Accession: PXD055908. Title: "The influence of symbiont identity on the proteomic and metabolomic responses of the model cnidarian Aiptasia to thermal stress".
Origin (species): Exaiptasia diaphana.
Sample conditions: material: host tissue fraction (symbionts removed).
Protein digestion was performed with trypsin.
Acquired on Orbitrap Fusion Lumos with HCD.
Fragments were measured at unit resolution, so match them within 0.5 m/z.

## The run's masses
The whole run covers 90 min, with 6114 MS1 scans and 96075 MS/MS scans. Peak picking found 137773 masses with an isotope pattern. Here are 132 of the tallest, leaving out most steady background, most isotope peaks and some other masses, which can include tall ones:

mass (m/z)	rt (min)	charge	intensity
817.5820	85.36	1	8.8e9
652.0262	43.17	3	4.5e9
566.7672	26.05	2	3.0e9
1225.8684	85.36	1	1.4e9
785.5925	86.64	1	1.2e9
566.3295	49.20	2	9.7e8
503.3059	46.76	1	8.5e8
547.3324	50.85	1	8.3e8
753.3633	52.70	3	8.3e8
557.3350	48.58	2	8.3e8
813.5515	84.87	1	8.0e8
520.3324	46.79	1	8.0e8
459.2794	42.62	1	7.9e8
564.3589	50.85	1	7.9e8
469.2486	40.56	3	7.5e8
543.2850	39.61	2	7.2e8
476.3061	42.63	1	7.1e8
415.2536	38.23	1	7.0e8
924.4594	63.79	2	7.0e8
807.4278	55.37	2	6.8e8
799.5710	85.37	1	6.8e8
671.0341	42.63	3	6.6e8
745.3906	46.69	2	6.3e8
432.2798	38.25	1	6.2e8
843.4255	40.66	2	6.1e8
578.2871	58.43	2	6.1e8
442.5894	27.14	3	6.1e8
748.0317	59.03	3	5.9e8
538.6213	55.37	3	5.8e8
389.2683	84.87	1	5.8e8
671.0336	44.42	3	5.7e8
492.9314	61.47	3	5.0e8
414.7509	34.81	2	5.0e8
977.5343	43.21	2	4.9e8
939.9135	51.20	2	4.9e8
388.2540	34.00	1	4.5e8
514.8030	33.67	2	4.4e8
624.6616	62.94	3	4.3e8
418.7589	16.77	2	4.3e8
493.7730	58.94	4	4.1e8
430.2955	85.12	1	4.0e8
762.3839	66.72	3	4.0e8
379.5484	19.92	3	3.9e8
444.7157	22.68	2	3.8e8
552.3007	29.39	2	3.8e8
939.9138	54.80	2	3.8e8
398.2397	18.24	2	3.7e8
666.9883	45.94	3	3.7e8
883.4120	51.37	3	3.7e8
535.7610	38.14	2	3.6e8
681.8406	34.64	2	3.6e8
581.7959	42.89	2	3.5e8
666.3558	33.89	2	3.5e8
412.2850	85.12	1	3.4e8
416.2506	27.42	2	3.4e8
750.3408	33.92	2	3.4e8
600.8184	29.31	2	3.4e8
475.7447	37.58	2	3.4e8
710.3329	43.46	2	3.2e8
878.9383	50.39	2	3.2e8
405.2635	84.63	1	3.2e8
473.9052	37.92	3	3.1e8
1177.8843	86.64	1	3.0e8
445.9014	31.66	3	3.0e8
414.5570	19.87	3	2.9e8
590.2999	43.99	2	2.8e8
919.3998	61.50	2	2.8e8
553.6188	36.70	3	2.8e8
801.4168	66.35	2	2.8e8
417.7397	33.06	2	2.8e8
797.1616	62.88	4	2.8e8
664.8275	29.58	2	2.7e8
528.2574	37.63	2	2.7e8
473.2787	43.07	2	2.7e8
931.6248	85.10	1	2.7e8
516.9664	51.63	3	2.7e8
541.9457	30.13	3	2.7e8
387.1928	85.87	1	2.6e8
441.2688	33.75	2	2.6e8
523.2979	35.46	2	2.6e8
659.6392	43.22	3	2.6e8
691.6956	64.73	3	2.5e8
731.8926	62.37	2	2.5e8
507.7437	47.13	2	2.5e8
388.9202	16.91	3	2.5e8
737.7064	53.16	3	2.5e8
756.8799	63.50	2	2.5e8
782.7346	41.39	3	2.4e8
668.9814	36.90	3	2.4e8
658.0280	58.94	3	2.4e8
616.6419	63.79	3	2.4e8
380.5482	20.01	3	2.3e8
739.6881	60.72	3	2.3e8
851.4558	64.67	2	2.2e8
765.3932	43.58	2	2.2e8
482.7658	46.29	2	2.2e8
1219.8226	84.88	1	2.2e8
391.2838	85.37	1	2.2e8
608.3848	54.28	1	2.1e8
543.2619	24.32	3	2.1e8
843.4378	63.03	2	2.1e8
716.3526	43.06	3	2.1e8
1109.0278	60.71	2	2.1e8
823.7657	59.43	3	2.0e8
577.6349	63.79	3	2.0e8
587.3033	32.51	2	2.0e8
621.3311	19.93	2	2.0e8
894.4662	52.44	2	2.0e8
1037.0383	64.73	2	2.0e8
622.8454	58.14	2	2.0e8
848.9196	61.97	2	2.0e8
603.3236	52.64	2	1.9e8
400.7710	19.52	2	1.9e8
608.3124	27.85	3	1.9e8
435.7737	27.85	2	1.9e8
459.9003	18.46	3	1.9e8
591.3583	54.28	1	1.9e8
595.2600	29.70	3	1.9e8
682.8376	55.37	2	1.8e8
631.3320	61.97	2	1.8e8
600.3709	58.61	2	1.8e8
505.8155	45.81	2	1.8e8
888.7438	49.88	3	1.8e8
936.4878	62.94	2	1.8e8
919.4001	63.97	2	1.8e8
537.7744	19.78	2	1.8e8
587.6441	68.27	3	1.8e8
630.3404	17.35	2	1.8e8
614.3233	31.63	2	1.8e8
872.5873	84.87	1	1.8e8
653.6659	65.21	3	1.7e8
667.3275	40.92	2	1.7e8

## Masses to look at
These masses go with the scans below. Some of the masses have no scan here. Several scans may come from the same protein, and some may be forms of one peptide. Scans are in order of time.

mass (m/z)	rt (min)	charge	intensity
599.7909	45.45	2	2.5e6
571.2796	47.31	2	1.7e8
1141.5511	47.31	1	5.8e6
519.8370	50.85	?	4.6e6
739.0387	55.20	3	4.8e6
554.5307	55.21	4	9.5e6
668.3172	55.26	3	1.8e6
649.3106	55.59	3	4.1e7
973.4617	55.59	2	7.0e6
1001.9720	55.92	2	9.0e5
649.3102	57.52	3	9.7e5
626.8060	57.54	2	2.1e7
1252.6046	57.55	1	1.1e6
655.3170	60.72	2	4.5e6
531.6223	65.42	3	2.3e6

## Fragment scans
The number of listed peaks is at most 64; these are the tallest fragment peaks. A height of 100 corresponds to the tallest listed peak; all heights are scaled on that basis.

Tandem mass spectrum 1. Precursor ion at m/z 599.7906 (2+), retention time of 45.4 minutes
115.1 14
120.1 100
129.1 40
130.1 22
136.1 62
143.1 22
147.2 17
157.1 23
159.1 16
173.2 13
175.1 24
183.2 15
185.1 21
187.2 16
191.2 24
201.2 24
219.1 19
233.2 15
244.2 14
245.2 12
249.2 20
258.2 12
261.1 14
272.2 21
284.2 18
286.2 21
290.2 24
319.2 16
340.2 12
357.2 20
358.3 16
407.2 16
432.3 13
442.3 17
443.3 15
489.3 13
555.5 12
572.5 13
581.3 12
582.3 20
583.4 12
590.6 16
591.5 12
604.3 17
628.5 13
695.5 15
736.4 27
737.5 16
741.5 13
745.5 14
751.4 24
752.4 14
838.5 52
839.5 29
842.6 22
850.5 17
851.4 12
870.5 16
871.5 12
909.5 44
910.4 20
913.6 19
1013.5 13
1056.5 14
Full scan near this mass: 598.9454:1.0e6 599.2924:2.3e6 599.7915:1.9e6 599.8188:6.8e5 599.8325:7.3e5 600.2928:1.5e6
Fragment ions: y1 (147.2), y3 (319.2), y4 (432.3), y5 (604.3), y6 (751.4), y7 (838.5), y8 (909.5), y9 (1056.5), b2 (143.1), b3 (290.2), y1-H2O (129.1), y2-NH3 (187.2), b3-H2O (272.2), a2 (115.1), immonium F (120.1), y6+i (752.4), y7+i (839.5), y8+i (910.4)
What it could be:
#1 AAFASFD(+57.02)IDGK: 55%
#2 AAFASFDID(+57.02)GK: 10%
The doubt is over which residue is modified.
From: EF-hand domain-containing protein (A0A913WPM8), if the peptide is right

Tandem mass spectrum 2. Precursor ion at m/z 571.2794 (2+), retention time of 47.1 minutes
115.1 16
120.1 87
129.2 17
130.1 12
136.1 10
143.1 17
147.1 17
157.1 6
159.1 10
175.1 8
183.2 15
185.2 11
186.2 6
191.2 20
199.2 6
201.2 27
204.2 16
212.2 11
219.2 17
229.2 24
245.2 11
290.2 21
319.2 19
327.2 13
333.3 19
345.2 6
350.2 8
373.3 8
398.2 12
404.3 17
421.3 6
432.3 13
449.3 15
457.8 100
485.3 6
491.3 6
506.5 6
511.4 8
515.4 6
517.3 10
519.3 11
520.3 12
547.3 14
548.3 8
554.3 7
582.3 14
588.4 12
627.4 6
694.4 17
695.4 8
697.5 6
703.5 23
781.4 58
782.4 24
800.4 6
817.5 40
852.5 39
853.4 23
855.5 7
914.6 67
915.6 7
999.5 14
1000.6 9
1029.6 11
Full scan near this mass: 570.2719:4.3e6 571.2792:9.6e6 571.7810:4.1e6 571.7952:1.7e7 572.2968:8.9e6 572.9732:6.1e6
Fragment ions: y1 (147.1), y2 (204.2), y3 (319.2), y4 (432.3), y5 (547.3), y6 (694.4), y7 (781.4), y8 (852.5), y9 (999.5), b2 (143.1), b3 (290.2), y1-H2O (129.2), y9-H2O^2 (491.3), a2 (115.1), a4 (333.3), immonium F (120.1), y6+i (695.4), y7+i (782.4), y8+i (853.4), y9+i (1000.6)
What it could be:
#1 AAFASFDIDGK: 99%
From: EF-hand domain-containing protein (A0A913WPM8)

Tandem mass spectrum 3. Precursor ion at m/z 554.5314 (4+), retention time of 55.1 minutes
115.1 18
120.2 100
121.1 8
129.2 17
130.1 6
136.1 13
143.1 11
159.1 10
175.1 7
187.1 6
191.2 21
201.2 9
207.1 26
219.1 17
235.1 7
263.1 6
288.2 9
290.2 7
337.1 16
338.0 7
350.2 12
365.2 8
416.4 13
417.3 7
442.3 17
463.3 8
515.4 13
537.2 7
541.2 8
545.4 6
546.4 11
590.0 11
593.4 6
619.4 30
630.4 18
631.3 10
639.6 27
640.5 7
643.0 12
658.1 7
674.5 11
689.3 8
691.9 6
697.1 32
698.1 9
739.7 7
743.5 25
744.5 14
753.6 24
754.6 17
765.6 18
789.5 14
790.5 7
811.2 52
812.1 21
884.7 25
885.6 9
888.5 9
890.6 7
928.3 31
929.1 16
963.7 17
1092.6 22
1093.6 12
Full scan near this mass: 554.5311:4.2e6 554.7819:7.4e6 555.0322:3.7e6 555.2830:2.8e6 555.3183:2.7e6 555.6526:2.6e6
Fragment ions: y1 (175.1), y2 (288.2), y3 (416.4), y4 (545.4), y5 (674.5), y6 (789.5), y7 (888.5), y9 (1092.6), y11^2 (639.6), y12^2 (697.1), y13^2 (753.6), y14^2 (811.2), y14^3 (541.2), y15^2 (884.7), y16^2 (928.3), y17^2 (963.7), y17^3 (643.0), y18^3 (691.9), b2 (143.1), b3 (290.2), a2 (115.1), immonium F (120.2), y6+i (790.5), y9+i (1093.6)
What it could be:
#1 AAFASFDIDGKGFVDEEKLR: 99%
From: EF-hand domain-containing protein (A0A913WPM8)

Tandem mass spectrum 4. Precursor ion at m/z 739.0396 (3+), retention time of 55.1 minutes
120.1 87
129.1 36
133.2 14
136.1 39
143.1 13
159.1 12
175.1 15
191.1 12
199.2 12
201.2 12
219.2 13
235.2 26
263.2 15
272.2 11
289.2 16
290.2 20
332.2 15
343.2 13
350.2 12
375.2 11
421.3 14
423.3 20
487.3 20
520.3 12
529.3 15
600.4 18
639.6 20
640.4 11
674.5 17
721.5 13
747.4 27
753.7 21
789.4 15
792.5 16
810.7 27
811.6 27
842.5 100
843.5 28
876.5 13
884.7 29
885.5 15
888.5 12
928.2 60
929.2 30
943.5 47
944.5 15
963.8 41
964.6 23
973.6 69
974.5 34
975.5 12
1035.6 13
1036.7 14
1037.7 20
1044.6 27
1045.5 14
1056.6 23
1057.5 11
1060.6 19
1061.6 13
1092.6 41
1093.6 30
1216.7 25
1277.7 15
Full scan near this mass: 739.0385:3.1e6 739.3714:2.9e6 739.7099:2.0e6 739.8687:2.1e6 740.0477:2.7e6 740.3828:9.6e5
The same neutral mass as scan 3, in a different charge state and at about the same time. The peaks in common include that scan's y6, y7, y9, y11^2, y13^2, y15^2, y16^2 and y17^2.
Fragment ions: y1 (175.1), y5 (674.5), y6 (789.4), y7 (888.5), y8 (1035.6), y9 (1092.6), y11 (1277.7), y11^2 (639.6), y13^2 (753.7), y15^2 (884.7), y16^2 (928.2), y17^2 (963.8), b2 (143.1), b3 (290.2), b3-H2O (272.2), b4-H2O (343.2), immonium F (120.1), y9+i (1093.6)
What it could be:
#1 AAFASFDIDGKGFVDEEKLR: 99%
From: EF-hand domain-containing protein (A0A913WPM8)

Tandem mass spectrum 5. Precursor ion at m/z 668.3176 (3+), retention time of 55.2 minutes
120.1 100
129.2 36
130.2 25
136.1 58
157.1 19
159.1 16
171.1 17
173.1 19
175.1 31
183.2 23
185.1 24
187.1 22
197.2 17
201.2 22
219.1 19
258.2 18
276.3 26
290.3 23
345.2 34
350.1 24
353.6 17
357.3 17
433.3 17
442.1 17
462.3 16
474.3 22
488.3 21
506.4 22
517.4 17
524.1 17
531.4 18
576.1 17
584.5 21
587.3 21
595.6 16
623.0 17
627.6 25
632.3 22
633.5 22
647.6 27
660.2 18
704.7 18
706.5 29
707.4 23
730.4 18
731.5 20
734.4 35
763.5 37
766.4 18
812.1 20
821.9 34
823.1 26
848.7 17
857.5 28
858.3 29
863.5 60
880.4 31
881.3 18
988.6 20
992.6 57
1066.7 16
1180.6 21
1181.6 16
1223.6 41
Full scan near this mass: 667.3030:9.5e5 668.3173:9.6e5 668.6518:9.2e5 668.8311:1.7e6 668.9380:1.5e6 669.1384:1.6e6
Compared with scan 3, this peptide measures about 212.17 Da lighter. Recurring here: that scan's b3. Moved by the same mass, divided by the ion's charge: that scan's y5 to 462.3 (y3 here), y9 to 880.4 (y7 here), y13^2 to 647.6 (y11^2 here), y16^2 to 821.9 (y14^2 here), y17^2 to 857.5 (y15^2 here).
Fragment ions: y2 (276.3), y3 (462.3), y7 (880.4), y11^2 (647.6), y14^2 (821.9), y15^2 (857.5), b3 (290.3), y1-H2O (129.2), y2-H2O (258.2), y10 or b12 (1180.6), immonium F (120.1), y7+i (881.3)
What it could be:
#1 AAFASFDIDGKGFVDE(+57.02)EK: 60%
#2 AAFASFDIDGKGFVD(+57.02)EEK: 5%
#3 AAFASFDID(+57.02)GKGFVDEEK: 5%
The doubt is over which residue is modified.
From: EF-hand domain-containing protein (A0A913WPM8), if the peptide is right

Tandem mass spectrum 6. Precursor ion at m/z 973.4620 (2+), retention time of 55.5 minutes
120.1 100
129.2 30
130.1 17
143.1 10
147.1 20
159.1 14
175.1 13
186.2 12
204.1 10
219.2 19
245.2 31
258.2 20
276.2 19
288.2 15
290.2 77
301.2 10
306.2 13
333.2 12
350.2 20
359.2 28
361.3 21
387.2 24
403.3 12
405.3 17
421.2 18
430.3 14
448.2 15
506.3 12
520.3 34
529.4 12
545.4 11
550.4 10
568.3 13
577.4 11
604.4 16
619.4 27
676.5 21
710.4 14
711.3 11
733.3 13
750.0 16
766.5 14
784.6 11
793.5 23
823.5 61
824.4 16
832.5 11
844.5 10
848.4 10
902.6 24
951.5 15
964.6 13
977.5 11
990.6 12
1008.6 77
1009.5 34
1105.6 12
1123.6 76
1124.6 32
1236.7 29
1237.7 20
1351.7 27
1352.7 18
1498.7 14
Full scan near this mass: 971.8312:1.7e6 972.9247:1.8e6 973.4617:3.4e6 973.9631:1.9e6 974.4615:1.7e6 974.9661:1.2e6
Against scan 3, this peptide measures about 269.19 Da lighter. Shared peaks include scan 3's b2 and b3. Shifted by that mass: that scan's y3 to 147.1 (y1 here), y4 to 276.2 (y2 here), y5 to 405.3 (y3 here), y6 to 520.3 (y4 here), y7 to 619.4 (y5 here).
Fragment ions: y1 (147.1), y2 (276.2), y3 (405.3), y4 (520.3), y5 (619.4), y6 (766.5), y8 (951.5), y9 (1008.6), y10 (1123.6), y11 (1236.7), y12 (1351.7), y12^2 (676.5), y13 (1498.7), y13^2 (750.0), y14^2 (793.5), y16^2 (902.6), b2 (143.1), b3 (290.2), b4 (361.3), b5 (448.2), b7 (710.4), y1-H2O (129.2), y2-H2O (258.2), y3-H2O (387.2), y9-H2O (990.6), b5-H2O (430.3), b6-H2O (577.4), b10-H2O (977.5), b11-H2O (1105.6), a4 (333.2), b8 or y7 (823.5), p-H2O^2 (964.6), immonium F (120.1), y9+i (1009.5), y10+i (1124.6), y11+i (1237.7), y12+i (1352.7)
What it could be:
#1 AAFASFDIDGKGFVDEEK: 99%
From: EF-hand domain-containing protein (A0A913WPM8)

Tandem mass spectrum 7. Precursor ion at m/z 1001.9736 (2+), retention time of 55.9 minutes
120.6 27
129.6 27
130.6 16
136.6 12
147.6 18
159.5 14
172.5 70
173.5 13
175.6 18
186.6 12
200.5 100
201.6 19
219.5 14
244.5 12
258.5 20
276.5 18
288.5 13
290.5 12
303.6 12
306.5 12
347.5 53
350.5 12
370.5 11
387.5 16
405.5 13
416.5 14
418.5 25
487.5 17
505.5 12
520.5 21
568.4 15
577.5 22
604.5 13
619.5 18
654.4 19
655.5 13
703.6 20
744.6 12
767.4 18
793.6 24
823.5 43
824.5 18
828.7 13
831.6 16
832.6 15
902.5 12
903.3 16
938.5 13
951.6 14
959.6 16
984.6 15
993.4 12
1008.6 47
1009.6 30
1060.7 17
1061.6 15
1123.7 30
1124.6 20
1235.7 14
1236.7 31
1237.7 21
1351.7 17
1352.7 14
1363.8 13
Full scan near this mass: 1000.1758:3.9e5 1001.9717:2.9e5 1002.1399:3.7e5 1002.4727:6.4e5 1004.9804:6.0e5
Against scan 6, the neutral mass is about 57.02 Da heavier. The peaks in common include that scan's y5, y8, y9, y10, y11, y12, y14^2 and y16^2. Moved by the same mass: that scan's b2 to 200.5, b3 to 347.5, b4 to 418.5, b5 to 505.5, b7 to 767.4.
Fragment ions: y2 (276.5), y3 (405.5), y4 (520.5), y5 (619.5), y7 (823.5), y8 (951.6), y9 (1008.6), y10 (1123.7), y11 (1236.7), y12 (1351.7), y14^2 (793.6), y16^2 (902.5), b2 (200.5), b3 (347.5), b4 (418.5), b5 (505.5), b7 (767.4), b5-H2O (487.5), a2 (172.5), p-H2O^2 (993.4), y7+i (824.5), y9+i (1009.6), y10+i (1124.6), y12+i (1352.7)
What it could be:
#1 (+57.02)-AAFASFDIDGKGFVDEEK: 75%
From: EF-hand domain-containing protein (A0A913WPM8), if the peptide is right

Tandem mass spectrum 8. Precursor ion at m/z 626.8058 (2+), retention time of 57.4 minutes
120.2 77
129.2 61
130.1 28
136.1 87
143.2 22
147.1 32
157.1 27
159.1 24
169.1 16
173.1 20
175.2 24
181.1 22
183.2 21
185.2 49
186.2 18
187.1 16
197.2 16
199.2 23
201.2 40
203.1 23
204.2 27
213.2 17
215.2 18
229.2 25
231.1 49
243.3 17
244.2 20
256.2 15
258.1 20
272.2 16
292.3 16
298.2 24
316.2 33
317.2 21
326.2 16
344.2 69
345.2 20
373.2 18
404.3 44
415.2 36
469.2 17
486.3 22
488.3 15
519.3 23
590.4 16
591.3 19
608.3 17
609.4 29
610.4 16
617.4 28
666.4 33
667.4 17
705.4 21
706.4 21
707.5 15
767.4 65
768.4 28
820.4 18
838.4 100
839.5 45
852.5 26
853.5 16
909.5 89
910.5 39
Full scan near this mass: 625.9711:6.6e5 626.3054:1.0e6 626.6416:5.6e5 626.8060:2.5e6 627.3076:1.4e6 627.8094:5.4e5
Fragment ions: y1 (147.1), y2 (204.2), y4 (404.3), y5 (519.3), y6 (666.4), y7 (767.4), y8 (838.4), y9 (909.5), b2 (231.1), b3 (344.2), b4 (415.2), b5 (486.3), y1-H2O (129.2), y8-H2O (820.4), b2-H2O (213.2), b3-H2O (326.2), a2 (203.1), a3 (316.2), immonium F (120.2), y6+i (667.4), y7+i (768.4), y8+i (839.5), y9+i (910.5)
What it could be:
#1 DDLAATFDSLGK: 99%
From: EF-hand domain-containing protein (A0A913WPM8)

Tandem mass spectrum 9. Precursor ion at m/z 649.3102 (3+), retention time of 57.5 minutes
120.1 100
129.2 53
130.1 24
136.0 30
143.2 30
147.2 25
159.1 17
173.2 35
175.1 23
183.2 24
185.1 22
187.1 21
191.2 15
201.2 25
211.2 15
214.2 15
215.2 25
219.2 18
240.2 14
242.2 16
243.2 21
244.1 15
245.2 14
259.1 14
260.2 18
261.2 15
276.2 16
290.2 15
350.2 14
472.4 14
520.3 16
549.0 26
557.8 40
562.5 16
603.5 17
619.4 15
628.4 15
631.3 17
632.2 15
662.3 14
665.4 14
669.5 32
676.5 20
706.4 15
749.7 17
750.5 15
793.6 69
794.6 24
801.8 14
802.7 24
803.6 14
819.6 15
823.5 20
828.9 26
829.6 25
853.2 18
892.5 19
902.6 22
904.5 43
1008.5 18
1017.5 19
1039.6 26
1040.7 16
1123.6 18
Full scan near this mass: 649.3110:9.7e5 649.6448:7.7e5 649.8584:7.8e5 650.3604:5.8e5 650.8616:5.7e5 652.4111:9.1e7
Same neutral mass as scan 6, in a different charge state, but 2 min later. The peaks in common include that scan's y1, y2, y4, y9, y12^2, y13^2, y14^2 and y16^2.
Fragment ions: y1 (147.2), y2 (276.2), y4 (520.3), y9 (1008.5), y12^2 (676.5), y13^2 (749.7), y14^2 (793.6), y15^2 (828.9), y16^2 (902.6), b2 (143.2), b3 (290.2), y1-H2O (129.2), y10^2 or b11^2 (562.5), y7 or b8 (823.5), y10 or b11 (1123.6), immonium F (120.1)
What it could be:
#1 AAFASFDIDGKGFVDEEK: 99%
From: EF-hand domain-containing protein (A0A913WPM8)

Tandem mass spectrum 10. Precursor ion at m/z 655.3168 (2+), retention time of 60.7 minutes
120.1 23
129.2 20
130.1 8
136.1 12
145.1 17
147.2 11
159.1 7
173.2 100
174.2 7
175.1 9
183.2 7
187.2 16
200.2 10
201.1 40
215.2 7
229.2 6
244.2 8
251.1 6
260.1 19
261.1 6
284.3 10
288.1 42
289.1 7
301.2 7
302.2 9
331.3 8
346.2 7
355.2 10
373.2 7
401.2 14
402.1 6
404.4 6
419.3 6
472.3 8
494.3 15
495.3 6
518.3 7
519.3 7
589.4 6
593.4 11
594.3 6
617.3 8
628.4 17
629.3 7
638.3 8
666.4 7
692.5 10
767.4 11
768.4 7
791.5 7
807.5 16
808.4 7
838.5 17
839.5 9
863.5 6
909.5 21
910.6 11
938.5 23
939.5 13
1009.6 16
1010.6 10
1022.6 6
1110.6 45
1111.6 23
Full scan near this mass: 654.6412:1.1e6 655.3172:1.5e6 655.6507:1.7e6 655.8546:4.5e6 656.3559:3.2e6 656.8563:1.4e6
Against scan 8, this peptide measures about 57.02 Da heavier. Recurring here: scan 8's y1, y4, y5, y6, y7, y8 and y9. Shifted by that mass: scan 8's b2 to 288.1, b3 to 401.2, b4 to 472.3.
Fragment ions: y1 (147.2), y4 (404.4), y5 (519.3), y6 (666.4), y7 (767.4), y8 (838.5), y9 (909.5), y10 (1022.6), b1 (173.2), b2 (288.1), b3 (401.2), b4 (472.3), b7 (791.5), y1-H2O (129.2), y2-NH3 (187.2), a1 (145.1), a2 (260.1), a3 (373.2), immonium F (120.1), y7+i (768.4), y8+i (839.5), y9+i (910.6)
What it could be:
#1 (+57.02)-DDLAATFDSLGK: 85%
From: EF-hand domain-containing protein (A0A913WPM8)

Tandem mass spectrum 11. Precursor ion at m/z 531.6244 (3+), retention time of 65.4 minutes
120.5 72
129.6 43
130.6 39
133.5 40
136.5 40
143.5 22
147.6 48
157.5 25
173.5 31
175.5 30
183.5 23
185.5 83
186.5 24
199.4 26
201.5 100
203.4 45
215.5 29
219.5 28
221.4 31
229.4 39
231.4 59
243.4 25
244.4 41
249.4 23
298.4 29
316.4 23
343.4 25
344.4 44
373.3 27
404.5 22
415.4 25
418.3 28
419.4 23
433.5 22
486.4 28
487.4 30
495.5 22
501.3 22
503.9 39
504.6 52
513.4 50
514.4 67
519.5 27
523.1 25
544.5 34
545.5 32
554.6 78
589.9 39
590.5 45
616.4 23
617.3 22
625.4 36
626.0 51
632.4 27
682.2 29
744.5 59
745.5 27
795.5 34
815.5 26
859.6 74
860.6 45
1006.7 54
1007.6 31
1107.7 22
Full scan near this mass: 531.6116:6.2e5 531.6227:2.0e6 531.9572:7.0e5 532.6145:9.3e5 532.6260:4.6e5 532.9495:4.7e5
Relative to scan 8, this peptide measures about 340.25 Da heavier. Shared peaks include scan 8's b5. Moved by the same mass: scan 8's y1 to 487.4 (y4 here), y2 to 544.5 (y5 here), y4 to 744.5 (y7 here), y5 to 859.6 (y8 here), y6 to 1006.7 (y9 here).
Fragment ions: y4 (487.4), y4^2 (244.4), y5 (544.5), y7 (744.5), y7^2 (373.3), y8 (859.6), y9 (1006.7), y9^2 (503.9), y10 (1107.7), y10^2 (554.6), y11^2 (589.9), y12^2 (625.4), y13^2 (682.2), b5 (486.4), y12-H2O^2 (616.4), y7+i (745.5), y8+i (860.6), y9+i (1007.6)
What it could be:
#1 DDLAATFDSLGKLVK: 99%
From: EF-hand domain-containing protein (A0A913WPM8)

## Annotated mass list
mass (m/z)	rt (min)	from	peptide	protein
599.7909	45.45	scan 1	AAFASFD(+57.02)IDGK (uncertain)	EF-hand domain-containing protein (A0A913WPM8), if the peptide is right
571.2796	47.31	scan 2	AAFASFDIDGK	EF-hand domain-containing protein (A0A913WPM8)
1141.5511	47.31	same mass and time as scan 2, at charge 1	AAFASFDIDGK	EF-hand domain-containing protein (A0A913WPM8)
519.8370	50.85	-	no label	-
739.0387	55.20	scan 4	AAFASFDIDGKGFVDEEKLR	EF-hand domain-containing protein (A0A913WPM8)
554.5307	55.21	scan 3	AAFASFDIDGKGFVDEEKLR	EF-hand domain-containing protein (A0A913WPM8)
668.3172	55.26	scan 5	AAFASFDIDGKGFVDE(+57.02)EK (uncertain)	EF-hand domain-containing protein (A0A913WPM8), if the peptide is right
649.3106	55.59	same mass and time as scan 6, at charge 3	AAFASFDIDGKGFVDEEK	EF-hand domain-containing protein (A0A913WPM8)
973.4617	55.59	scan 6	AAFASFDIDGKGFVDEEK	EF-hand domain-containing protein (A0A913WPM8)
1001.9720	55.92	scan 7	(+57.02)-AAFASFDIDGKGFVDEEK (uncertain)	EF-hand domain-containing protein (A0A913WPM8), if the peptide is right
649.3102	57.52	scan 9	AAFASFDIDGKGFVDEEK	EF-hand domain-containing protein (A0A913WPM8)
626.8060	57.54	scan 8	DDLAATFDSLGK	EF-hand domain-containing protein (A0A913WPM8)
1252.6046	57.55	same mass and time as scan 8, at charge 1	DDLAATFDSLGK	EF-hand domain-containing protein (A0A913WPM8)
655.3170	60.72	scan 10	(+57.02)-DDLAATFDSLGK	EF-hand domain-containing protein (A0A913WPM8)
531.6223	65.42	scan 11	DDLAATFDSLGKLVK	EF-hand domain-containing protein (A0A913WPM8)

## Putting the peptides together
- Scans 2, 3, 4, 6, 8, 9, 10 and 11: 5 peptides of EF-hand domain-containing protein (A0A913WPM8). These scans cover residues 54-68 and 107-126 of its 171 residues. Scans 1, 5 and 7 may belong here too.